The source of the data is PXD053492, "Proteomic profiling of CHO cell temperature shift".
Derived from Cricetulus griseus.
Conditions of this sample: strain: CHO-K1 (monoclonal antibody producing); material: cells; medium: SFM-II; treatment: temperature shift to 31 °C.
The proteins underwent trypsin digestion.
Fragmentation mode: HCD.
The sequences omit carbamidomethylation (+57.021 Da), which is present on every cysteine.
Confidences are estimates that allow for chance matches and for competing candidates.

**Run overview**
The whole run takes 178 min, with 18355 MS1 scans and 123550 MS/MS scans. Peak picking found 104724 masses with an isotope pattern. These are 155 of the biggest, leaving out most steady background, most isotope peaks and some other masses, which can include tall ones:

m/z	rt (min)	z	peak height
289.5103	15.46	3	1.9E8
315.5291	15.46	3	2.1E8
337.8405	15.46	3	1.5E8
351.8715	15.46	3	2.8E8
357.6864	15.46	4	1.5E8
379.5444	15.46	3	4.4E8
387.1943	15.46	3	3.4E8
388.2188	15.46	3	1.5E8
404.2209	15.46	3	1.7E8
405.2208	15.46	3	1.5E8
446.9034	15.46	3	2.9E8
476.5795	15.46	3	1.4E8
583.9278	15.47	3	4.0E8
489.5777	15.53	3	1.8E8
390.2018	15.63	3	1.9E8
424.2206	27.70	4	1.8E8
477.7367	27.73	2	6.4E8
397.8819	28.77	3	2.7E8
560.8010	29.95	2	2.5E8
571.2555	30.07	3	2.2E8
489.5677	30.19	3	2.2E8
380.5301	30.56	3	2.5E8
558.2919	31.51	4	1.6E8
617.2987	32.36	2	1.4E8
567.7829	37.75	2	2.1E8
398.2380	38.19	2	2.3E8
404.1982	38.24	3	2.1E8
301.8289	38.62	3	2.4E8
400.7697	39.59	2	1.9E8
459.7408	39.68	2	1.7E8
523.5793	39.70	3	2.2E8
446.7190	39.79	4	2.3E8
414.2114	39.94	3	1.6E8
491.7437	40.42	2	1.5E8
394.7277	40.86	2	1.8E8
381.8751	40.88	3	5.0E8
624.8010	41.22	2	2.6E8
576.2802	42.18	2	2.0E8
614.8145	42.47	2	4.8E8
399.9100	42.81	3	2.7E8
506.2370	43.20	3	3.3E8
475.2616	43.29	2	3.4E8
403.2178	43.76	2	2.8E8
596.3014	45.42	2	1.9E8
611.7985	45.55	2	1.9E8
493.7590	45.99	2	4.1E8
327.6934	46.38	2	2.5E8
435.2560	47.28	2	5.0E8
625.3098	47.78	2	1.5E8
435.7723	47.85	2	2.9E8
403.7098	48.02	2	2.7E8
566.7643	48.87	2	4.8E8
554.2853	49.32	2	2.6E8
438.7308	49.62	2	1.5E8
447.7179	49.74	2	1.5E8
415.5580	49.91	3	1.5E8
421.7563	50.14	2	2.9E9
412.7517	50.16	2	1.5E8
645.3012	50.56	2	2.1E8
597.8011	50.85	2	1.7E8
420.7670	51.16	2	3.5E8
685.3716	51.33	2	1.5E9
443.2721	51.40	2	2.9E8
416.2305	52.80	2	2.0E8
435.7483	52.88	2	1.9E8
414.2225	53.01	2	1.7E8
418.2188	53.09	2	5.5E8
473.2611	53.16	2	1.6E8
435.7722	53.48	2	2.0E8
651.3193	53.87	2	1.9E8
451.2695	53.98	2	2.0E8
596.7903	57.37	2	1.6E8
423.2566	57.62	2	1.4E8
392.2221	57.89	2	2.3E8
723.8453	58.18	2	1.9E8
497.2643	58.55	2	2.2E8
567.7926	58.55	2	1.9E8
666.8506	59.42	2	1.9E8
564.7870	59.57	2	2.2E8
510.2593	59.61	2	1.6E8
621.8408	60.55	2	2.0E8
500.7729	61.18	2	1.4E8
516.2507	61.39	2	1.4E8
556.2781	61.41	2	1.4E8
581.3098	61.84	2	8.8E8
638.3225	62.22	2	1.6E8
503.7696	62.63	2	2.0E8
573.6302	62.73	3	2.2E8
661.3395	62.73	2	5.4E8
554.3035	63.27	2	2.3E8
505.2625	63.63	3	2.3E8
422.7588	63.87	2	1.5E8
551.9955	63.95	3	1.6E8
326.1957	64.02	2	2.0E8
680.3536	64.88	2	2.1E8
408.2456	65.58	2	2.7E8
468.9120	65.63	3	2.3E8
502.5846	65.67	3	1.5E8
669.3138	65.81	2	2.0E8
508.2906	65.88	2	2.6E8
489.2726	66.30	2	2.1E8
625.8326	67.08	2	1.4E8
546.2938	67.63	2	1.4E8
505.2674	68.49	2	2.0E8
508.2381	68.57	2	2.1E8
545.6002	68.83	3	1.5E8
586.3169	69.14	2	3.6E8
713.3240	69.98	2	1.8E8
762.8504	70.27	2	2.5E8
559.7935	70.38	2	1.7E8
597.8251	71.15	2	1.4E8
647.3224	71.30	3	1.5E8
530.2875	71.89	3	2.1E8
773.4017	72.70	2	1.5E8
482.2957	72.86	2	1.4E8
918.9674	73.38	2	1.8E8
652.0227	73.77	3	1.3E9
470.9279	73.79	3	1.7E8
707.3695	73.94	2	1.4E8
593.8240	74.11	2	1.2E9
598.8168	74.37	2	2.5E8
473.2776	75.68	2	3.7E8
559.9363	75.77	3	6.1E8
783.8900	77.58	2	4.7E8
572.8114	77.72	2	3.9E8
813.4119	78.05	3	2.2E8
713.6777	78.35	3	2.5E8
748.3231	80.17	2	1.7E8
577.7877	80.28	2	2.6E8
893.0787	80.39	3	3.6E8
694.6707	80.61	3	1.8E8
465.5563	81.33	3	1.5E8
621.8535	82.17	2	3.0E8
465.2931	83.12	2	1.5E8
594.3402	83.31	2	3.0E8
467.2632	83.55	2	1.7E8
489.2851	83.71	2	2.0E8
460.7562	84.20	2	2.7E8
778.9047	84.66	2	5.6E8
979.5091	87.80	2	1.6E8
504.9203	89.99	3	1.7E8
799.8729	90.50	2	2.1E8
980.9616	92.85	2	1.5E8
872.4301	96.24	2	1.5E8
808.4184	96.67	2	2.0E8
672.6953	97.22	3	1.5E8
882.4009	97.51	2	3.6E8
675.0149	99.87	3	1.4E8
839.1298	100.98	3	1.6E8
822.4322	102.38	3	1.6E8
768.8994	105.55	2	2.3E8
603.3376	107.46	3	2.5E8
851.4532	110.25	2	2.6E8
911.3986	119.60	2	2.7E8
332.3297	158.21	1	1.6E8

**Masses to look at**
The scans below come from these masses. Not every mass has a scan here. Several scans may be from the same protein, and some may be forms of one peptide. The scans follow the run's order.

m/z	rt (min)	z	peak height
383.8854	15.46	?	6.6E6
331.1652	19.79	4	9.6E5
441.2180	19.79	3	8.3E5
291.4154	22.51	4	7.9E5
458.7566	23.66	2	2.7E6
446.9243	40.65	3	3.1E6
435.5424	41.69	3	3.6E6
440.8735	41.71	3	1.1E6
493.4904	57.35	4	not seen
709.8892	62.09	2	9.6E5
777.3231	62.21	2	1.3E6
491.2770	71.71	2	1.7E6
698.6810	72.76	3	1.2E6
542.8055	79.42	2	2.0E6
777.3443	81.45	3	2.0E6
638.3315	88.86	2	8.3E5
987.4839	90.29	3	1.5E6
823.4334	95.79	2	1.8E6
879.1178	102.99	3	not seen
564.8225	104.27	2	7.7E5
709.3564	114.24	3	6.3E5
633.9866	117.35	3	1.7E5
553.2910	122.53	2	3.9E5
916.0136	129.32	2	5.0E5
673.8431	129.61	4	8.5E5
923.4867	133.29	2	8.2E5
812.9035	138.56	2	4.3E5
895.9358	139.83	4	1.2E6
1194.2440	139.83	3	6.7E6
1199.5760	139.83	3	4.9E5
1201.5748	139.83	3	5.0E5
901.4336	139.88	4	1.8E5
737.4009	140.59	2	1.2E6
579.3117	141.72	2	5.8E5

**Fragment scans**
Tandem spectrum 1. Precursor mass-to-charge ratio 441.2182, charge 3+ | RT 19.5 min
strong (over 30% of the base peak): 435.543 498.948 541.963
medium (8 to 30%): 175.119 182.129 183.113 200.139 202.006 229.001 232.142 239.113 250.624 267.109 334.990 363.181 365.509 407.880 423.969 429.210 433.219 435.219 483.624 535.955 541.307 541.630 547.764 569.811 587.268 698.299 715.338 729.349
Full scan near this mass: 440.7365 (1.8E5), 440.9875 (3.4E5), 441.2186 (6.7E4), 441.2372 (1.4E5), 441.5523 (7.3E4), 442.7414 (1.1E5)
Possible sequences:
1) QVHEIQSHMGR	secure, 99%
Source protein: Golgi SNAP receptor complex member 2 (Gosr2, A0A8C2MW78)
Assignments:
m/z 175.119: y1
m/z 232.142: y2
m/z 363.181: y3
m/z 250.624: y4++
m/z 587.268: y5
m/z 715.338: y6
m/z 547.764: y9++
m/z 365.509: y9+++
m/z 698.299: y6-NH3
m/z 239.113: b4-NH3++
m/z 200.139: a2
m/z 435.219: p-H2O+++
m/z 435.543: p-NH3+++

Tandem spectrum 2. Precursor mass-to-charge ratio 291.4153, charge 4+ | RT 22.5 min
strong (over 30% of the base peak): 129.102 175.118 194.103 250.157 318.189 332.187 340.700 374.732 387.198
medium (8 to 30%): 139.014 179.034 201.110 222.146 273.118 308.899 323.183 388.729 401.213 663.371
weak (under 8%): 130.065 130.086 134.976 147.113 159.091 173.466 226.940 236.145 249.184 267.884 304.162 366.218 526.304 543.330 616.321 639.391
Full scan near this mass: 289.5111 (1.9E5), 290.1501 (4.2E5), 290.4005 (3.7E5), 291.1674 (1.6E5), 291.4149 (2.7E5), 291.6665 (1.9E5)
Possible sequences:
1) LWSLHEHIK	probable, 95%
Source protein: Zinc finger protein 652 (Znf652, G3HJP5)
Assignments:
m/z 147.113: y1
m/z 526.304: y4
m/z 663.371: y5
m/z 332.187: y5++
m/z 388.729: y6++
m/z 387.198: b3
m/z 129.102: y1-H2O
m/z 130.086: y1-NH3
m/z 323.183: y5-H2O++
m/z 159.091: Imm-W

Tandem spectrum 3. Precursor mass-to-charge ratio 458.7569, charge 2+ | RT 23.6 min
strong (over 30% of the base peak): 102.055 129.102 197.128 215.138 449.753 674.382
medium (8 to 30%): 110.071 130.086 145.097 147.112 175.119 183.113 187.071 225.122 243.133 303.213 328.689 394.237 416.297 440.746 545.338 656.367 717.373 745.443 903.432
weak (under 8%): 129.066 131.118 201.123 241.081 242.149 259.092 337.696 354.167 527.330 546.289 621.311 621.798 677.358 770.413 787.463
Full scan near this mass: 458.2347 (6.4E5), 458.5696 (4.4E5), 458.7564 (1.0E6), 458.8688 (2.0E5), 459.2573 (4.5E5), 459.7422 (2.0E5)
Possible sequences:
1) ELEELRK	probable, 85%
2) ELEEIRK	outside chance, 15%
I/L variants: identical fragment masses.
Source protein: E2 ubiquitin-conjugating enzyme (Ube2l3, A0A061I4L2)
Assignments under the best match:
m/z 147.112: y1
m/z 303.213: y2
m/z 416.297: y3
m/z 545.338: y4
m/z 674.382: y5
m/z 337.696: y5++
m/z 787.463: y6
m/z 394.237: y6++
m/z 243.133: b2
m/z 129.102: y1-H2O
m/z 130.086: y1-NH3
m/z 527.330: y4-H2O
m/z 656.367: y5-H2O
m/z 328.689: y5-H2O++
m/z 225.122: b2-H2O
m/z 354.167: b3-H2O
m/z 102.055: a1
m/z 215.138: a2
m/z 449.753: p-H2O++
m/z 241.081: int. EE-H2O
m/z 259.092: int. EE

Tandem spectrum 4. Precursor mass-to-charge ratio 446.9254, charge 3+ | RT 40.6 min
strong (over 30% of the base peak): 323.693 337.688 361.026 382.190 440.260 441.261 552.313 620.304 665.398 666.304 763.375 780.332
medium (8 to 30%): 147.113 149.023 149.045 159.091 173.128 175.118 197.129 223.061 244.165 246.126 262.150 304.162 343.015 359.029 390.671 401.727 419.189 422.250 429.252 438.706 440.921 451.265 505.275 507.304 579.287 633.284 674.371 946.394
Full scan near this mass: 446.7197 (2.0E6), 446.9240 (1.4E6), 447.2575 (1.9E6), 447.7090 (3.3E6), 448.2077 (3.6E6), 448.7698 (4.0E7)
Possible sequences:
1) RPVSPHLTIYR	secure, 99%
Source protein: Succinate dehydrogenase cytochrome b560 subunit, mitochondrial (SDHC, P70097)
Assignments:
m/z 175.118: y1
m/z 451.265: y3
m/z 552.313: y4
m/z 665.398: y5
m/z 401.727: y6++
m/z 440.260: b4
m/z 674.371: b6
m/z 337.688: b6++
m/z 422.250: b4-H2O
m/z 440.921: p-H2O+++

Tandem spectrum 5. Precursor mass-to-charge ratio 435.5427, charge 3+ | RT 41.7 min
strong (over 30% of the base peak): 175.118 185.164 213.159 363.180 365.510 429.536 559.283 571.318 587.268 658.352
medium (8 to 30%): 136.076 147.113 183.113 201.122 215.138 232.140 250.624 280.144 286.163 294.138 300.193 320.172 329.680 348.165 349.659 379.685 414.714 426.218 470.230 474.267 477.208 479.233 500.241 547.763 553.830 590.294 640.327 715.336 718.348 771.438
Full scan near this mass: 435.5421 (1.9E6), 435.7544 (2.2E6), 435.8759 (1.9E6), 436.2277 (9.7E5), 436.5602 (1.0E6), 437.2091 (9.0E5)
Relative to scan 1, the neutral mass is about 17.03 Da lighter. Shared peaks include scan 1's y1, y2, y3, y4++, y5, y6, y9++ and y9+++.
Possible sequences:
1) (pyro)-QVHEIQSHMGR	secure, 99%
Source protein: Golgi SNAP receptor complex member 2 (Gosr2, A0A8C2MW78)
Assignments:
m/z 175.118: y1
m/z 232.140: y2
m/z 363.180: y3
m/z 500.241: y4
m/z 250.624: y4++
m/z 587.268: y5
m/z 294.138: y5++
m/z 715.336: y6
m/z 414.714: y7++
m/z 479.233: y8++
m/z 547.763: y9++
m/z 365.510: y9+++
m/z 348.165: b3
m/z 477.208: b4
m/z 590.294: b5
m/z 718.348: b6
m/z 349.659: y6-NH3++
m/z 470.230: y8-H2O++
m/z 183.113: a2
m/z 320.172: a3
m/z 429.536: p-H2O+++
Probable co-eluting peptide: VLSPEAVR, 2+, precursor 435.76. Ions: b2 213.159, b3 300.193, y4 474.267, y5 571.318, y6 658.352, y7 771.438

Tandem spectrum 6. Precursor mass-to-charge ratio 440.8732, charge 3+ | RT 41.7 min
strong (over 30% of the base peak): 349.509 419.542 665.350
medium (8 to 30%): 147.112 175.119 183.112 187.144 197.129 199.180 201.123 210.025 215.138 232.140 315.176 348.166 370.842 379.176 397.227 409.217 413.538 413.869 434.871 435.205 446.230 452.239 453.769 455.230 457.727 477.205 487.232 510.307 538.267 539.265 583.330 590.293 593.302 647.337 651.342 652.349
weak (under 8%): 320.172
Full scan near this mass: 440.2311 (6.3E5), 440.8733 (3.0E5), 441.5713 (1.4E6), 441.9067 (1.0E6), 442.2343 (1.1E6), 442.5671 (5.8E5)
Relative to scan 5, the neutral mass is about 15.99 Da heavier. Shared peaks include that scan's b3, b4, b5, y1 and y2. Shifted by that mass, divided by the ion's charge: that scan's y3 to 379.176, y8++ to 487.232, y9+++ to 370.842.
Possible sequences:
1) (pyro)-QVHEIQSHM(ox)GR	secure, 99%
Source protein: Golgi SNAP receptor complex member 2 (Gosr2, A0A8C2MW78)
Assignments:
m/z 175.119: y1
m/z 232.140: y2
m/z 379.176: y3
m/z 487.232: y8++
m/z 370.842: y9+++
m/z 348.166: b3
m/z 477.205: b4
m/z 590.293: b5
m/z 315.176: y3-CH4SO
m/z 452.239: y4-CH4SO
m/z 539.265: y5-CH4SO
m/z 455.230: y8-CH4SO++
m/z 183.112: a2
m/z 320.172: a3
m/z 419.542: p-CH4SO+++
m/z 434.871: p-H2O+++
m/z 435.205: p-H2O+++ 13C

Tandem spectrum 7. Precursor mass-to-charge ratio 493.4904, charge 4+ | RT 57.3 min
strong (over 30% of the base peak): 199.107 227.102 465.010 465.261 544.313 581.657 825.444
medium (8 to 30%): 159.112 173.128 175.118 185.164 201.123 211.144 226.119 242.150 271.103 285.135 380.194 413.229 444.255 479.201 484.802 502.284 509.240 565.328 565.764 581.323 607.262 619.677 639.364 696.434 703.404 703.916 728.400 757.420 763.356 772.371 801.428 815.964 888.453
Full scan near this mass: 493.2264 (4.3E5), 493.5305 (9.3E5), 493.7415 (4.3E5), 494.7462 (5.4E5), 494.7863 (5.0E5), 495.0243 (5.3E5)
Possible sequences:
1) ESVLQFHPQANIQAHHD	favoured, 80%
Source protein: SUMO-activating enzyme subunit 2 (Uba2, A0A8C2QCQ7), if the peptide is right
Assignments:
m/z 271.103: y2
m/z 479.201: y4
m/z 607.262: y5
m/z 565.764: y10++
m/z 763.356: y13-NH3++

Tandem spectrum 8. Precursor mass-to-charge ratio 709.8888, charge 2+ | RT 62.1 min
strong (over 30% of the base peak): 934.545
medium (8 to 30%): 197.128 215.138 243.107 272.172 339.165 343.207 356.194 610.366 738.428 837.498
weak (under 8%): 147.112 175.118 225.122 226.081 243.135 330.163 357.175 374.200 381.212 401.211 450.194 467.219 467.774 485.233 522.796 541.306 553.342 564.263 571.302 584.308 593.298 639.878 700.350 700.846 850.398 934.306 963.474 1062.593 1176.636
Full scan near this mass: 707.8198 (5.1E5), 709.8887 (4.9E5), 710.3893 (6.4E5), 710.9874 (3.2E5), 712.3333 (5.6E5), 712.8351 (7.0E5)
Possible sequences:
1) ELNQPVQGPLAPR	secure, 99%
Source protein: von Willebrand factor A domain-containing protein 5A (I79_021281, G3IC91)
Assignments:
m/z 175.118: y1
m/z 272.172: y2
m/z 343.207: y3
m/z 553.342: y5
m/z 610.366: y6
m/z 738.428: y7
m/z 837.498: y8
m/z 934.545: y9
m/z 467.774: y9++
m/z 1062.593: y10
m/z 1176.636: y11
m/z 243.135: b2
m/z 357.175: b3
m/z 485.233: b4
m/z 963.474: b9
m/z 225.122: b2-H2O
m/z 339.165: b3-H2O
m/z 467.219: b4-H2O
m/z 215.138: a2
m/z 197.128: int. PV
m/z 243.107: int. NQ
m/z 356.194: int. LNQ

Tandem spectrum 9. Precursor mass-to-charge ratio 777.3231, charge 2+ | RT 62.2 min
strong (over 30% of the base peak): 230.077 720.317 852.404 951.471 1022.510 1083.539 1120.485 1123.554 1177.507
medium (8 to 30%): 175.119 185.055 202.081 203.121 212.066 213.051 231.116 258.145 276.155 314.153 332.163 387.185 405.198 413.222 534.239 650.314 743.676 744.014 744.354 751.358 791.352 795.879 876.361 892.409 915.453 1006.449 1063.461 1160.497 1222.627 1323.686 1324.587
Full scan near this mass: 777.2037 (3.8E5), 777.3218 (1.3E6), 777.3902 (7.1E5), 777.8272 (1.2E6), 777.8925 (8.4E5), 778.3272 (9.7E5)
Possible sequences:
1) DNFGGGNTAWEEEK	secure, 99%
Source protein: protein disulfide-isomerase (Creld1, G3GX32)
Assignments:
m/z 276.155: y2
m/z 405.198: y3
m/z 534.239: y4
m/z 720.317: y5
m/z 791.352: y6
m/z 892.409: y7
m/z 1006.449: y8
m/z 1063.461: y9
m/z 1120.485: y10
m/z 1177.507: y11
m/z 1324.587: y12
m/z 230.077: b2
m/z 258.145: y2-H2O
m/z 387.185: y3-H2O
m/z 1160.497: y11-NH3
m/z 212.066: b2-H2O
m/z 213.051: b2-NH3
m/z 202.081: a2
Probable co-eluting peptide: VMTVTAVTTTATSDR, 2+, precursor 777.39. Ions: y1 175.119, b2 231.116, b3 332.163, y7 751.358, y8 852.404, y9 951.471, y10 1022.510, y11 1123.554, y12 1222.627

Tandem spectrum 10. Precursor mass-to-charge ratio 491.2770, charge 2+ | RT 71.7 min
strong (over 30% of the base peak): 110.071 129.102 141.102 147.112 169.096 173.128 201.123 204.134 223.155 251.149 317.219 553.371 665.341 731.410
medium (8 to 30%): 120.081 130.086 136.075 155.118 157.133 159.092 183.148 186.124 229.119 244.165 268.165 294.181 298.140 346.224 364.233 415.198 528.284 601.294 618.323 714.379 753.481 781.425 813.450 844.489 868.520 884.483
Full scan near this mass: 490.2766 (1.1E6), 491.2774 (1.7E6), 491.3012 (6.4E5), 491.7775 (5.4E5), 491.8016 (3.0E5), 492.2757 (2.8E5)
Possible sequences:
1) HLIWDLGK	secure, 99%
Source protein: Succinate dehydrogenase cytochrome b560 subunit, mitochondrial (SDHC, P70097)
Assignments:
m/z 147.112: y1
m/z 204.134: y2
m/z 317.219: y3
m/z 618.323: y5
m/z 731.410: y6
m/z 844.489: y7
m/z 251.149: b2
m/z 364.233: b3
m/z 665.341: b5
m/z 129.102: y1-H2O
m/z 130.086: y1-NH3
m/z 186.124: y2-H2O
m/z 601.294: y5-NH3
m/z 714.379: y6-NH3
m/z 346.224: b3-H2O
m/z 223.155: a2
m/z 201.123: int. DL-CO
m/z 229.119: int. DL
m/z 415.198: int. IWD
m/z 528.284: int. LIWD
m/z 110.071: Imm-H
m/z 159.092: Imm-W

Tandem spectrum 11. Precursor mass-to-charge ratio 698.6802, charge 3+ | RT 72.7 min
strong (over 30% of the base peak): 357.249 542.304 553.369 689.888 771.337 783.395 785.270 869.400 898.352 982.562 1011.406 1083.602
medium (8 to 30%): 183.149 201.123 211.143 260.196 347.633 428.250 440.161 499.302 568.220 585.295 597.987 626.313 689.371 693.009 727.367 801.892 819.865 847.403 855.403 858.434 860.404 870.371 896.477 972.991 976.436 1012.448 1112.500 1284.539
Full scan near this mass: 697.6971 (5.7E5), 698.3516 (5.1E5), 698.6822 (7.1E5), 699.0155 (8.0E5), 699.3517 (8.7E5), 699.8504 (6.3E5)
Possible sequences:
1) (ac)-MEHQCGLITGDKEPVPLK	secure, 99%
Source protein: von Willebrand factor A domain-containing protein 5A (I79_021281, G3IC91)
Assignments:
m/z 260.196: y2
m/z 357.249: y3
m/z 553.369: y5
m/z 982.562: y9
m/z 1083.602: y10
m/z 542.304: y10++
m/z 896.477: y16++
m/z 597.987: y16+++
m/z 440.161: b3
m/z 568.220: b4
m/z 785.270: b6
m/z 898.352: b7
m/z 1112.500: b9
m/z 1284.539: b11
m/z 771.337: b13++
m/z 819.865: b14++
m/z 869.400: b15++
m/z 860.404: b15-H2O++
m/z 693.009: p-NH3+++
m/z 183.149: int. PL-CO
m/z 211.143: int. PL

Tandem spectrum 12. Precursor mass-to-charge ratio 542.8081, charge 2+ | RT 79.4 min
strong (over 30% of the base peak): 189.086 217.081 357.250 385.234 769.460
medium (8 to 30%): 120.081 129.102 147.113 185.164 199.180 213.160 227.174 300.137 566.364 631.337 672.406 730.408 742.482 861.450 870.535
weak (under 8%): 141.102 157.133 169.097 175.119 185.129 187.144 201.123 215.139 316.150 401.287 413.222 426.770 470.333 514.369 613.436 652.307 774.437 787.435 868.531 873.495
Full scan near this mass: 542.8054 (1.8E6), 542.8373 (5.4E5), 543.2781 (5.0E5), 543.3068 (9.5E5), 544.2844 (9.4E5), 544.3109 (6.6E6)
Possible sequences:
1) SEVPAMLPLK	secure, 99%
Source protein: Transmembrane protein (Tmem223, G3II28)
Assignments:
m/z 147.113: y1
m/z 357.250: y3
m/z 470.333: y4
m/z 672.406: y6
m/z 769.460: y7
m/z 385.234: y7++
m/z 868.531: y8
m/z 217.081: b2
m/z 316.150: b3
m/z 129.102: y1-H2O
m/z 189.086: a2
m/z 141.102: int. PA-CO
m/z 169.097: int. PA
m/z 300.137: int. PAM
m/z 413.222: int. PAML
Probable co-eluting peptide: LTQEVLLLR, 2+, precursor 542.84. Ions: y1 175.119, b2 215.139, y3 401.287, y4 514.369, y5 613.436, y6 742.482, y7 870.535

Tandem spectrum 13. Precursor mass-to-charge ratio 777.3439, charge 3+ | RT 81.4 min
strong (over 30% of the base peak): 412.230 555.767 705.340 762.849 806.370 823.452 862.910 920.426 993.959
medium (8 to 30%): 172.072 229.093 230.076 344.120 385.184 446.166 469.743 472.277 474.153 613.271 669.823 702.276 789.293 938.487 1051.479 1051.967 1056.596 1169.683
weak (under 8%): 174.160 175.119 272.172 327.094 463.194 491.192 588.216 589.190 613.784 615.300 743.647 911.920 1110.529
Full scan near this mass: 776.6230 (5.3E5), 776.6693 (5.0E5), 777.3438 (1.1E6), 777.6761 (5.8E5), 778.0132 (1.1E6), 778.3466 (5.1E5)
Possible sequences:
1) GGNDFDLSDALDGDDPNPSRPR	secure, 99%
Source protein: CD99 antigen (Cd99, A0A8C2QI94)
Assignments:
m/z 175.119: y1
m/z 272.172: y2
m/z 823.452: y7
m/z 412.230: y7++
m/z 938.487: y8
m/z 469.743: y8++
m/z 1110.529: y10
m/z 555.767: y10++
m/z 669.823: y12++
m/z 705.340: y13++
m/z 762.849: y14++
m/z 806.370: y15++
m/z 862.910: y16++
m/z 920.426: y17++
m/z 993.959: y18++
m/z 1051.479: y19++
m/z 229.093: b3
m/z 344.120: b4
m/z 491.192: b5
m/z 911.920: y17-NH3++
m/z 327.094: b4-NH3
m/z 589.190: b6-NH3
m/z 702.276: b7-NH3
m/z 463.194: a5
m/z 172.072: int. GN
m/z 230.076: int. ND

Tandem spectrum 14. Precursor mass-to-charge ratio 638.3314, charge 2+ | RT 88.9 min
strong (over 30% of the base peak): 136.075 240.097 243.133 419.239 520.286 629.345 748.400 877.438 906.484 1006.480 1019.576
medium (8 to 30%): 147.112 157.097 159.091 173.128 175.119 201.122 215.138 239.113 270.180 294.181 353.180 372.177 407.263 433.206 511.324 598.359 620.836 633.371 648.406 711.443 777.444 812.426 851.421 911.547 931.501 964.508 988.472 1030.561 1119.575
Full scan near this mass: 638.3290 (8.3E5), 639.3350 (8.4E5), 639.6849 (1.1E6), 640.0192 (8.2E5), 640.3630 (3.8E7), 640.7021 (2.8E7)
Possible sequences:
1) GVIEEDLTPFR	secure, 99%
Source protein: Protein O-glucosyltransferase 1 (Poglut1, A0A8C2M524)
Assignments:
m/z 175.119: y1
m/z 419.239: y3
m/z 520.286: y4
m/z 633.371: y5
m/z 748.400: y6
m/z 877.438: y7
m/z 1006.480: y8
m/z 1119.575: y9
m/z 157.097: b2
m/z 270.180: b3
m/z 988.472: y8-H2O
m/z 215.138: int. LT
m/z 243.133: int. IE
m/z 372.177: int. IEE
Probable co-eluting peptide: QQLEELQLFK, 2+, precursor 638.35. Ions: y1 147.112, y2 294.181, y3 407.263, y5 648.406, y6 777.444, y8 1019.576

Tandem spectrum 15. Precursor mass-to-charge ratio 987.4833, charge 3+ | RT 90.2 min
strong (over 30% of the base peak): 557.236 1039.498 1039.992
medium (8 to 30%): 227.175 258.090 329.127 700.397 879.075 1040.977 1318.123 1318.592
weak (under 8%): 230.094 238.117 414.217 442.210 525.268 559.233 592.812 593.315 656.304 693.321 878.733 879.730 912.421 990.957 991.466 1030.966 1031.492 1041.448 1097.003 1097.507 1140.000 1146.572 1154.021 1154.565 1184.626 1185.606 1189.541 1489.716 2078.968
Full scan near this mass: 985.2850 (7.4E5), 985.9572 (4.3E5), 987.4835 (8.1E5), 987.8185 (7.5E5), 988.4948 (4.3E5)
Possible sequences:
1) LLVPCALDPPNSN(deam)CYVCASKPEVTVR	uncertain, 40%
2) LLVPCALDPPN(deam)SNCYVCASKPEVTVR	uncertain, 40%
The peaks do not settle the modification site.
Source protein: SUMO-activating enzyme subunit 2 (Uba2, A0A8C2QCQ7), if the peptide is right
Assignments under the best match:
m/z 700.397: y6
m/z 1146.572: y10
m/z 991.466: y17++
m/z 2078.968: y18
m/z 1039.992: y18++
m/z 1097.507: y19++
m/z 1154.021: y20++
m/z 1189.541: y21++
m/z 1318.123: y23++
m/z 879.075: y23+++
m/z 227.175: b2
m/z 1030.966: y18-H2O++
m/z 1031.492: y18-NH3++
m/z 230.094: int. PC-CO
m/z 258.090: int. PC
m/z 329.127: int. PCA
m/z 442.210: int. PCAL
m/z 557.236: int. PCALD

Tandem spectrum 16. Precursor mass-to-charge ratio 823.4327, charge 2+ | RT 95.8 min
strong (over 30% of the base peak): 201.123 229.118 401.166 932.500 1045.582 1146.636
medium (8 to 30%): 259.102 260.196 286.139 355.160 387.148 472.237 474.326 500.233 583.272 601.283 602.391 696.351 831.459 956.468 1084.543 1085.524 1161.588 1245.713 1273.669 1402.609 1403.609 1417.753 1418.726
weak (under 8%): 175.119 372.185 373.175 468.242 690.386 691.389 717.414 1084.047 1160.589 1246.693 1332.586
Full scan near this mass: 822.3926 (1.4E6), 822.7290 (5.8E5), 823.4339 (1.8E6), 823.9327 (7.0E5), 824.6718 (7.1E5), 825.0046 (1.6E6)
Possible sequences:
1) DIGDVTITNDGATILK	secure, 99%
Source protein: T-complex protein 1 subunit alpha (TCP1, P18279)
Assignments:
m/z 260.196: y2
m/z 474.326: y4
m/z 602.391: y6
m/z 717.414: y7
m/z 831.459: y8
m/z 932.500: y9
m/z 1045.582: y10
m/z 1146.636: y11
m/z 1245.713: y12
m/z 1417.753: y14
m/z 229.118: b2
m/z 286.139: b3
m/z 401.166: b4
m/z 500.233: b5
m/z 601.283: b6
m/z 583.272: b6-H2O
m/z 696.351: b7-H2O
m/z 201.123: a2
m/z 472.237: a5

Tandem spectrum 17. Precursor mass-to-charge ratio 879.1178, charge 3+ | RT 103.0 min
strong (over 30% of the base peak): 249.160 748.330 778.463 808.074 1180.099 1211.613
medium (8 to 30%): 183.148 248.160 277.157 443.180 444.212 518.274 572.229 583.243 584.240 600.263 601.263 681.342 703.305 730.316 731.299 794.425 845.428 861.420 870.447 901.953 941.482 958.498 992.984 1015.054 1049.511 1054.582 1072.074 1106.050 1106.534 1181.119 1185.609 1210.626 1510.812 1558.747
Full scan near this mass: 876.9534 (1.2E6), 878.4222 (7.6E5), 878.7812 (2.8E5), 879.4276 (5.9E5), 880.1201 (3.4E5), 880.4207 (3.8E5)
Possible sequences:
1) YISENLIINTDELGRDCLINAAK	probable, 90%
Source protein: T-complex protein 1 subunit alpha (TCP1, P18279)
Assignments:
m/z 845.428: y15++
m/z 901.953: y16++
m/z 958.498: y17++
m/z 1015.054: y18++
m/z 1072.074: y19++
m/z 1180.099: y21++
m/z 277.157: b2
m/z 444.212: y8-NH3++
m/z 1558.747: b14-NH3
m/z 249.160: a2

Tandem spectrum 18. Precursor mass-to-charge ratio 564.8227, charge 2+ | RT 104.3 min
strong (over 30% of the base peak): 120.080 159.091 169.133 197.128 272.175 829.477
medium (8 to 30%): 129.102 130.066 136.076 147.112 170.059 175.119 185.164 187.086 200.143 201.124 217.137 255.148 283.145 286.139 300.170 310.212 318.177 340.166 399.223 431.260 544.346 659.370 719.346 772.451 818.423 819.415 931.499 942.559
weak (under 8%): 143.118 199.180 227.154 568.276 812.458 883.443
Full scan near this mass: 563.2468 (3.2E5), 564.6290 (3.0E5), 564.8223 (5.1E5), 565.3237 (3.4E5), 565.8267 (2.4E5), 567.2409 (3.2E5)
Possible sequences:
1) WIGLDLINGK	secure, 99%
Source protein: T-complex protein 1 subunit alpha (TCP1, P18279)
Assignments:
m/z 147.112: y1
m/z 318.177: y3
m/z 431.260: y4
m/z 544.346: y5
m/z 659.370: y6
m/z 772.451: y7
m/z 829.477: y8
m/z 942.559: y9
m/z 300.170: b2
m/z 129.102: y1-H2O
m/z 272.175: a2
m/z 286.139: int. GLD
m/z 399.223: int. IGLD
m/z 159.091: Imm-W

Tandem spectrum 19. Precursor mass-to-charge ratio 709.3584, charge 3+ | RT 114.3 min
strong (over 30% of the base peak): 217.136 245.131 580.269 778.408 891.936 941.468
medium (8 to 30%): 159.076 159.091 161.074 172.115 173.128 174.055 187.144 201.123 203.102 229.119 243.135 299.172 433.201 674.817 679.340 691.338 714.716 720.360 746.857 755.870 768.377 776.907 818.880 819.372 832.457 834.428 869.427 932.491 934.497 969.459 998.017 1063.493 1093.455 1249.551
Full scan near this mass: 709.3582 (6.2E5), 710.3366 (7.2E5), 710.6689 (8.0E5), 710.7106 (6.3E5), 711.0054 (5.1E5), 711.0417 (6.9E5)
Possible sequences:
1) MLVDDIGDVTITNDGATILK with a sodium ion in place of a proton (+21.982 Da) (unlocalised)	uncertain, 40%
Source protein: T-complex protein 1 subunit alpha (TCP1, P18279), if the peptide is right
Assignments:
m/z 187.144: y3++
m/z 932.491: y9
m/z 720.360: y14++
m/z 776.907: y15++
m/z 834.428: y16++
m/z 891.936: y17++
m/z 941.468: y18++
m/z 998.017: y19++
m/z 245.131: b2
m/z 1063.493: b10-H2O
m/z 217.136: a2
m/z 173.128: int. VT-CO
m/z 201.123: int. VT
m/z 229.119: int. DI

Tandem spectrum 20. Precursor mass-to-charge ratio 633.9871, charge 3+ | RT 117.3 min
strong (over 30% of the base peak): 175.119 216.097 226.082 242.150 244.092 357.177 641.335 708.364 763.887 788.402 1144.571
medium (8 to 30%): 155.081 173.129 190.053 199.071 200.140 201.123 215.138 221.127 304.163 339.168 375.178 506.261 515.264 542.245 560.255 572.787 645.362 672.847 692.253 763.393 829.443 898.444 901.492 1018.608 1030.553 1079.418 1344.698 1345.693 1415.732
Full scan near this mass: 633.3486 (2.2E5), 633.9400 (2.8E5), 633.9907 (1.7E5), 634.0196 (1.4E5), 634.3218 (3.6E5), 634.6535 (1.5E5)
Possible sequences:
1) NEIQASIDQIFSHLER	secure, 99%
Source protein: Golgi SNAP receptor complex member 2 (Gosr2, A0A8C2MW78)
Assignments:
m/z 175.119: y1
m/z 304.163: y2
m/z 641.335: y5
m/z 788.402: y6
m/z 901.492: y7
m/z 1144.571: y9
m/z 572.787: y9++
m/z 1344.698: y11
m/z 672.847: y11++
m/z 1415.732: y12
m/z 708.364: y12++
m/z 515.264: y13+++
m/z 244.092: b2
m/z 357.177: b3
m/z 763.393: y13-H2O++
m/z 763.887: y13-NH3++
m/z 226.082: b2-H2O
m/z 339.168: b3-H2O
m/z 216.097: a2
m/z 173.129: int. SI-CO
m/z 201.123: int. SI
m/z 242.150: int. IQ
m/z 1345.693: y11 13C

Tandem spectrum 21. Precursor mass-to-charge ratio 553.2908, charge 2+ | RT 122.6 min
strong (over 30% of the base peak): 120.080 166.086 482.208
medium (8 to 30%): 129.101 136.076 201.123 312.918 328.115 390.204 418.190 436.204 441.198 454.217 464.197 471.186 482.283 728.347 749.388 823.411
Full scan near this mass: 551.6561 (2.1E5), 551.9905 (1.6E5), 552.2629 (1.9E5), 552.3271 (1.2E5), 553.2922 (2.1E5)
Possible sequences:
1) LSVTPDDLVF	probable, 90%
Source protein: von Willebrand factor A domain-containing protein 5A (I79_021281, G3IC91)
Assignments:
m/z 166.086: y1
m/z 201.123: b2
m/z 728.347: b7
m/z 823.411: b8-H2O
m/z 328.115: int. PDD
m/z 441.198: int. PDDL
m/z 120.080: Imm-F

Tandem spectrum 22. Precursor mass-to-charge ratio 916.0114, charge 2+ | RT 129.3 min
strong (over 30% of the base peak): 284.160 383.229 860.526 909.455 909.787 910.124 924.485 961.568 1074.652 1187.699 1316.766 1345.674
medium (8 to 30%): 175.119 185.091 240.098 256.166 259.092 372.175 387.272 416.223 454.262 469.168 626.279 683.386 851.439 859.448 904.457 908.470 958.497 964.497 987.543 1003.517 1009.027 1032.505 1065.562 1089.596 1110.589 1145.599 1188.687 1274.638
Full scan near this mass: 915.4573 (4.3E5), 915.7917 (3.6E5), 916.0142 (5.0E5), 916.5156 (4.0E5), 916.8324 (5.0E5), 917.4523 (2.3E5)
Possible sequences:
1) ADLGGTEILTPLLNIYK	probable, 90%
Source protein: von Willebrand factor A domain-containing protein 5A (I79_021281, G3IC91)
Assignments:
m/z 860.526: y7
m/z 961.568: y8
m/z 1074.652: y9
m/z 1316.766: y11
m/z 626.279: b7-H2O

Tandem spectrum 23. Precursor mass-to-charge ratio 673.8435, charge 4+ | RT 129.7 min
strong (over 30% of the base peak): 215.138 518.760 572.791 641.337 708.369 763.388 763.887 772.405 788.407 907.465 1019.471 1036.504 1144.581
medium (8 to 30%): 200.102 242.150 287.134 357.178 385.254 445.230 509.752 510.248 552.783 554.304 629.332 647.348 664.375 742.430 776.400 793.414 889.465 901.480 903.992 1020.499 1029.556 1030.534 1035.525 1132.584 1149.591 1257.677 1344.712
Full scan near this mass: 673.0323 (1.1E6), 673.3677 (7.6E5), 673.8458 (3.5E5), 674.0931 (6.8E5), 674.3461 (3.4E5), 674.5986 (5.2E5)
Relative to scan 20, the neutral mass is about 792.41 Da heavier. Recurring here: scan 20's y5, y6, y7, y9, y9++, y11 and y12++. Moved by the same mass: scan 20's b2 to 1036.504 (b9 here), b3 to 1149.591 (b10 here).
Possible sequences:
1) QSVHLVENEIQASIDQIFSHLER	secure, 99%
Source protein: Golgi SNAP receptor complex member 2 (Gosr2, A0A8C2MW78)
Assignments:
m/z 554.304: y4
m/z 641.337: y5
m/z 788.407: y6
m/z 901.480: y7
m/z 1029.556: y8
m/z 1144.581: y9
m/z 572.791: y9++
m/z 1257.677: y10
m/z 629.332: y10++
m/z 1344.712: y11
m/z 708.369: y12++
m/z 772.405: y13++
m/z 664.375: b6
m/z 793.414: b7
m/z 907.465: b8
m/z 1036.504: b9
m/z 518.760: b9++
m/z 1149.591: b10
m/z 287.134: y2-NH3
m/z 763.388: y13-H2O++
m/z 763.887: y13-NH3++
m/z 647.348: b6-NH3
m/z 776.400: b7-NH3
m/z 889.465: b8-H2O
m/z 445.230: b8-H2O++
m/z 1019.471: b9-NH3
m/z 509.752: b9-H2O++
m/z 510.248: b9-NH3++
m/z 1132.584: b10-NH3
m/z 200.102: int. QA
m/z 242.150: int. IQ
m/z 357.178: int. NEI

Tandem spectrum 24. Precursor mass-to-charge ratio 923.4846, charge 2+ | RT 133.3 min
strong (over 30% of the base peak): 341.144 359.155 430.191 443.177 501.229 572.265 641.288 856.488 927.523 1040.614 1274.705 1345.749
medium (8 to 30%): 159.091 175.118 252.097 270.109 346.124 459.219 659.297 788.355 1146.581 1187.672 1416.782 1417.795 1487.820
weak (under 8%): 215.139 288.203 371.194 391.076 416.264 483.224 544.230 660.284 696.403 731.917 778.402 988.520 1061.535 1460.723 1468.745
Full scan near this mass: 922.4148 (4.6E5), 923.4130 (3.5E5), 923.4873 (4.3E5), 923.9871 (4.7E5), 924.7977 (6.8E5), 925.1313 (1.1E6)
Possible sequences:
1) (ac)-ASSAAAASFLAPTLEQLR	secure, 99%
Source protein: Cyclin-D1-binding protein 1 (Ccndbp1, G3H0W0)
Assignments:
m/z 175.118: y1
m/z 288.203: y2
m/z 416.264: y3
m/z 856.488: y7
m/z 927.523: y8
m/z 1040.614: y9
m/z 1187.672: y10
m/z 1274.705: y11
m/z 1345.749: y12
m/z 1416.782: y13
m/z 1487.820: y14
m/z 359.155: b4
m/z 430.191: b5
m/z 501.229: b6
m/z 572.265: b7
m/z 659.297: b8
m/z 270.109: b3-H2O
m/z 341.144: b4-H2O
m/z 483.224: b6-H2O
m/z 641.288: b8-H2O
m/z 788.355: b9-H2O
m/z 215.139: int. TL
m/z 371.194: int. LEQ
m/z 1417.795: y13 13C

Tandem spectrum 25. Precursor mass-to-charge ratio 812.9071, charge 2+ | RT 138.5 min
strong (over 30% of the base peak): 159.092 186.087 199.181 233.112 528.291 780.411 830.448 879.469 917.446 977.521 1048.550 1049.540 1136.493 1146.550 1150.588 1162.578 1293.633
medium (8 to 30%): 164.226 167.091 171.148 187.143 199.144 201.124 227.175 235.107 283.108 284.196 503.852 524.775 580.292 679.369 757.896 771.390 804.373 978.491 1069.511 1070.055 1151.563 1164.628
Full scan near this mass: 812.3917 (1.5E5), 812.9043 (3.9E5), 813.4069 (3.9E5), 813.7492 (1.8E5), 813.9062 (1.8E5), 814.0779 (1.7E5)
Possible sequences:
1) IIGINGDFFANMVVD	secure, 99%
Source protein: T-complex protein 1 subunit alpha (TCP1, P18279)
Assignments:
m/z 233.112: y2
m/z 227.175: b2
m/z 284.196: b3
m/z 830.448: b8
m/z 977.521: b9
m/z 1048.550: b10
m/z 1162.578: b11
m/z 1293.633: b12
m/z 199.181: a2

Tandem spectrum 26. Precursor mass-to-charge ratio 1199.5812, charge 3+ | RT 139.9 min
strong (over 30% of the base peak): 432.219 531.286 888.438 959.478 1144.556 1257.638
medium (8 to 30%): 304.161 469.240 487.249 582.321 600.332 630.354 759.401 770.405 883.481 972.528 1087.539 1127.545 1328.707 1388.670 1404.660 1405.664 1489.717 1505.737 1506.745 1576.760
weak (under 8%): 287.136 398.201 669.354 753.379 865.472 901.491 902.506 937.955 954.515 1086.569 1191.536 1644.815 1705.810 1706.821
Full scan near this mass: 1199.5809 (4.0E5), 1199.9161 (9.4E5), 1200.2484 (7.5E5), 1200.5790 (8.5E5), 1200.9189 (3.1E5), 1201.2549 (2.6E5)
Possible sequences:
1) ASGASILSTLANLEGEETFEATM(ox)LGQAEEVVQER	secure, 99%
Source protein: T-complex protein 1 subunit alpha (TCP1, P18279)
Assignments:
m/z 304.161: y2
m/z 432.219: y3
m/z 531.286: y4
m/z 630.354: y5
m/z 759.401: y6
m/z 888.438: y7
m/z 959.478: y8
m/z 1087.539: y9
m/z 1144.556: y10
m/z 1257.638: y11
m/z 1404.660: y12
m/z 1505.737: y13
m/z 753.379: y13++
m/z 1576.760: y14
m/z 1705.810: y15
m/z 287.136: b4
m/z 487.249: b6
m/z 600.332: b7
m/z 901.491: b10
m/z 972.528: b11
m/z 1086.569: b12
m/z 1328.707: b14
m/z 1127.545: y10-NH3
m/z 469.240: b6-H2O
m/z 582.321: b7-H2O
m/z 669.354: b8-H2O
m/z 770.405: b9-H2O
m/z 883.481: b10-H2O
m/z 954.515: b11-H2O
m/z 1405.664: y12 13C
m/z 1506.745: y13 13C
m/z 1706.821: y15 13C

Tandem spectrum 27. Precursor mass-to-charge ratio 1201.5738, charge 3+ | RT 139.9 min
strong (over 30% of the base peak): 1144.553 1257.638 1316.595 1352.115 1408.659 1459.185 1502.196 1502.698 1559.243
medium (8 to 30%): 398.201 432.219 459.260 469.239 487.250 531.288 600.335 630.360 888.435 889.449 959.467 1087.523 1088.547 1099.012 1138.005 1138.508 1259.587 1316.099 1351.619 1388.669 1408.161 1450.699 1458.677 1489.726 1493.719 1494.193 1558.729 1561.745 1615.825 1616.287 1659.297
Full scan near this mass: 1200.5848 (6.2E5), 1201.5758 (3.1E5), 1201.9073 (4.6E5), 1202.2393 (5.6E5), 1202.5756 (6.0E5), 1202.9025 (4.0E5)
Against scan 26, the neutral mass is about 5.98 Da heavier. Recurring here: scan 26's y3, y4, y5, y7, y8, y9, y10 and y11.
Possible sequences:
1) ASGASILSTLANLEGEETFEATMLGQAEEVVQER with a sodium ion in place of a proton (+21.982 Da); the site is not settled	probable, 90%
Source protein: T-complex protein 1 subunit alpha (TCP1, P18279)
Assignments:
m/z 432.219: y3
m/z 531.288: y4
m/z 630.360: y5
m/z 888.435: y7
m/z 959.467: y8
m/z 1087.523: y9
m/z 1144.553: y10
m/z 1257.638: y11
m/z 1388.669: y12
m/z 1489.726: y13
m/z 1138.005: y20++
m/z 1316.099: y23++
m/z 1351.619: y24++
m/z 1408.161: y25++
m/z 1458.677: y26++
m/z 1502.196: y27++
m/z 1558.729: y28++
m/z 487.250: b6
m/z 600.335: b7
m/z 469.239: b6-H2O
m/z 1138.508: y20++ 13C
m/z 1352.115: y24++ 13C
m/z 1408.659: y25++ 13C
m/z 1459.185: y26++ 13C
m/z 1502.698: y27++ 13C
m/z 1559.243: y28++ 13C

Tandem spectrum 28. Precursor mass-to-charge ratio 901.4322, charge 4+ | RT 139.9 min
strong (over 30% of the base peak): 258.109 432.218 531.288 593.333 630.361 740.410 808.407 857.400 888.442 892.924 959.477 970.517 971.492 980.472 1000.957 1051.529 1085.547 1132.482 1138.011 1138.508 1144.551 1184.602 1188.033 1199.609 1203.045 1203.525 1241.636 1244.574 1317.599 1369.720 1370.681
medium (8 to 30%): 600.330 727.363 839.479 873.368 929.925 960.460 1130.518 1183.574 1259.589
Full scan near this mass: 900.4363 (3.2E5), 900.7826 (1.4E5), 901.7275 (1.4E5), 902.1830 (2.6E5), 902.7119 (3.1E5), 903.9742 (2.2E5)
Possible sequences:
1) ASGASILSTLANLEGEETFEATMLGQAEEVVQER + a sodium ion in place of a proton (+21.982 Da) (site open)	uncertain, 40%
Source protein: T-complex protein 1 subunit alpha (TCP1, P18279), if the peptide is right
Assignments:
m/z 432.218: y3
m/z 531.288: y4
m/z 630.361: y5
m/z 888.442: y7
m/z 959.477: y8
m/z 1144.551: y10
m/z 929.925: y16++
m/z 980.472: y17++
m/z 1138.011: y20++
m/z 600.330: b7
m/z 1370.681: y12-H2O
m/z 1138.508: y20++ 13C

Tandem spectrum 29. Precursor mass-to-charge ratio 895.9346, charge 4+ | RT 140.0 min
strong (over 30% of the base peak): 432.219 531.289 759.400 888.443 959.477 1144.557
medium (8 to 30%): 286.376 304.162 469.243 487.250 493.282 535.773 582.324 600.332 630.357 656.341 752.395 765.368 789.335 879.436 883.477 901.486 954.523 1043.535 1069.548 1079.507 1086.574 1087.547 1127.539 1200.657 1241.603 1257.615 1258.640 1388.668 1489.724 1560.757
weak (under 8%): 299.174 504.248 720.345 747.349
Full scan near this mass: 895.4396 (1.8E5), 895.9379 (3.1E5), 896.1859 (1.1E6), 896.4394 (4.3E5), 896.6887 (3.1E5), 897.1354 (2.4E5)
Relative to scan 26, this peptide measures about 16.01 Da lighter. Recurring here: scan 26's y3, y4, y5, y6, y7, y8, y9 and y10. Shifted by that mass: scan 26's y12 to 1388.668, y13 to 1489.724, y14 to 1560.757.
Possible sequences:
1) ASGASILSTLANLEGEETFEATMLGQAEEVVQER	probable, 90%
Source protein: T-complex protein 1 subunit alpha (TCP1, P18279)
Assignments:
m/z 304.162: y2
m/z 432.219: y3
m/z 531.289: y4
m/z 630.357: y5
m/z 759.400: y6
m/z 888.443: y7
m/z 959.477: y8
m/z 1087.547: y9
m/z 1144.557: y10
m/z 1388.668: y12
m/z 1489.724: y13
m/z 1560.757: y14
m/z 487.250: b6
m/z 600.332: b7
m/z 901.486: b10
m/z 1086.574: b12
m/z 1127.539: y10-NH3
m/z 469.243: b6-H2O
m/z 582.324: b7-H2O
m/z 883.477: b10-H2O
m/z 954.523: b11-H2O
m/z 1069.548: b12-NH3

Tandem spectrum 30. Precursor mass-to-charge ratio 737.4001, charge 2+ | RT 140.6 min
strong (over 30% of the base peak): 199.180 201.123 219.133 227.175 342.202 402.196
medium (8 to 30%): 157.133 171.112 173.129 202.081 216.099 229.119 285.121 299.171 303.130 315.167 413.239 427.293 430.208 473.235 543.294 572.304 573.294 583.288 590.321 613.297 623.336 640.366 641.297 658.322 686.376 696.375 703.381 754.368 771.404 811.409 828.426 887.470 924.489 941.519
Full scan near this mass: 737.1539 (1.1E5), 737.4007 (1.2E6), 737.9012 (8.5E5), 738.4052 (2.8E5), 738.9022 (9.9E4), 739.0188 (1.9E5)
Possible sequences:
1) ILDIANMLGLSNTV	secure, 99%
Source protein: Golgi SNAP receptor complex member 2 (Gosr2, A0A8C2MW78)
Assignments:
m/z 219.133: y2
m/z 590.321: y6
m/z 227.175: b2
m/z 342.202: b3
m/z 640.366: b6
m/z 771.404: b7
m/z 941.519: b9
m/z 201.123: y2-H2O
m/z 315.167: y3-H2O
m/z 402.196: y4-H2O
m/z 572.304: y6-H2O
m/z 573.294: y6-NH3
m/z 686.376: y7-NH3
m/z 623.336: b6-NH3
m/z 754.368: b7-NH3
m/z 924.489: b9-NH3
m/z 199.180: a2
m/z 171.112: int. LG
m/z 202.081: int. SN
m/z 216.099: int. NT
m/z 229.119: int. LD
m/z 285.121: int. SNT-H2O
m/z 299.171: int. IAN
m/z 303.130: int. SNT
m/z 413.239: int. LDIA
m/z 430.208: int. IANM

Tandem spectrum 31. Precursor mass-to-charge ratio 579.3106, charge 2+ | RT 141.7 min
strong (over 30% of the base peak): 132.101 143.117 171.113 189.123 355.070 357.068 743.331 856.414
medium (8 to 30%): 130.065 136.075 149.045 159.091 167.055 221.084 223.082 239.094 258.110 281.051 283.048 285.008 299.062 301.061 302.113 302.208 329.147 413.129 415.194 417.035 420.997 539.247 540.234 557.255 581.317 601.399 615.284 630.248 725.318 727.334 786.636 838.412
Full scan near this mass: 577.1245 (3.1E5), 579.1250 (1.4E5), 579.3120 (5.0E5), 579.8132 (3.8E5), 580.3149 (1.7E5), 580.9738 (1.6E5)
Possible sequences: unknown

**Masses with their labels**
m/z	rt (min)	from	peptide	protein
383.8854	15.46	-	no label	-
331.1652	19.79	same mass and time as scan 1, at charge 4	QVHEIQSHMGR	Gosr2
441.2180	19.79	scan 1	QVHEIQSHMGR	Gosr2
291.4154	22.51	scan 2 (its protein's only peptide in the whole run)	LWSLHEHIK	Znf652 (rests on one peptide)
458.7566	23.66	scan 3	ELEELRK	Ube2l3
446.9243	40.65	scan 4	RPVSPHLTIYR	SDHC
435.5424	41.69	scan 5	(pyro)-QVHEIQSHMGR	Gosr2
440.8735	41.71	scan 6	(pyro)-QVHEIQSHM(ox)GR	Gosr2
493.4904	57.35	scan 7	ESVLQFHPQANIQAHHD (uncertain)	Uba2, if the peptide is right
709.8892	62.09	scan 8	ELNQPVQGPLAPR	von Willebrand factor A domain-containing protein 5A (G3IC91)
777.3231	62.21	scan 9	DNFGGGNTAWEEEK	Creld1
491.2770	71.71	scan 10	HLIWDLGK	SDHC
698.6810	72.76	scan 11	(ac)-MEHQCGLITGDKEPVPLK	von Willebrand factor A domain-containing protein 5A (G3IC91)
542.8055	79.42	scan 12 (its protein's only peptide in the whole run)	SEVPAMLPLK	Tmem223 (rests on one peptide)
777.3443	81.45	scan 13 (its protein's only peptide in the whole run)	GGNDFDLSDALDGDDPNPSRPR	Cd99 (rests on one peptide)
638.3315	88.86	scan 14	GVIEEDLTPFR	Poglut1
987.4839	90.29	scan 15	LLVPCALDPPNSN(deam)CYVCASKPEVTVR (only a guess)	Uba2, if the peptide is right
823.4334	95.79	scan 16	DIGDVTITNDGATILK	TCP1
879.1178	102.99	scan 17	YISENLIINTDELGRDCLINAAK	TCP1
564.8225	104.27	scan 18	WIGLDLINGK	TCP1
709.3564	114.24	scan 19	MLVDDIGDVTITNDGATILK with a sodium ion in place of a proton (+21.982 Da) (unlocalised) (only a guess)	TCP1, if the peptide is right
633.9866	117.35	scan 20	NEIQASIDQIFSHLER	Gosr2
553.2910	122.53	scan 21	LSVTPDDLVF	von Willebrand factor A domain-containing protein 5A (G3IC91)
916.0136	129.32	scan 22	ADLGGTEILTPLLNIYK	von Willebrand factor A domain-containing protein 5A (G3IC91)
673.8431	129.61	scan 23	QSVHLVENEIQASIDQIFSHLER	Gosr2
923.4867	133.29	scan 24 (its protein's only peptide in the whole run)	(ac)-ASSAAAASFLAPTLEQLR	Ccndbp1 (rests on one peptide)
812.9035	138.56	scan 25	IIGINGDFFANMVVD	TCP1
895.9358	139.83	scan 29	ASGASILSTLANLEGEETFEATMLGQAEEVVQER	TCP1
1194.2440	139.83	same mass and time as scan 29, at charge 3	ASGASILSTLANLEGEETFEATMLGQAEEVVQER	TCP1
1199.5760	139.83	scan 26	ASGASILSTLANLEGEETFEATM(ox)LGQAEEVVQER	TCP1
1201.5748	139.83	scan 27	ASGASILSTLANLEGEETFEATMLGQAEEVVQER with a sodium ion in place of a proton (+21.982 Da) (unlocalised)	TCP1
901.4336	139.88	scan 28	ASGASILSTLANLEGEETFEATMLGQAEEVVQER with a sodium ion in place of a proton (+21.982 Da) (unlocalised) (only a guess)	TCP1, if the peptide is right
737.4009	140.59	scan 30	ILDIANMLGLSNTV	Gosr2
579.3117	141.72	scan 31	no label	-

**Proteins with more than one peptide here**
- Scans 1, 5, 6, 20, 23 and 30: 4 peptides of Golgi SNAP receptor complex member 2 (Gosr2, A0A8C2MW78). These scans cover residues 11-21, 28-50 and 165-178 of its 212 residues.
- Scans 4 and 10: 2 peptides of Succinate dehydrogenase cytochrome b560 subunit, mitochondrial (SDHC, P70097). These scans cover residues 50-60 and 134-141 of its 169 residues.
- Scans 8, 11, 21 and 22: 4 peptides of von Willebrand factor A domain-containing protein 5A (I79_021281, G3IC91). These scans cover residues 1-18, 362-378, 649-661 and 823-832 of its 832 residues.
- Scans 16, 17, 18, 25, 26, 27 and 29: 5 peptides of T-complex protein 1 subunit alpha (TCP1, P18279). These scans cover residues 48-63, 131-153, 160-174, 322-355 and 485-494 of its 556 residues. Scans 19 and 28 may belong here too.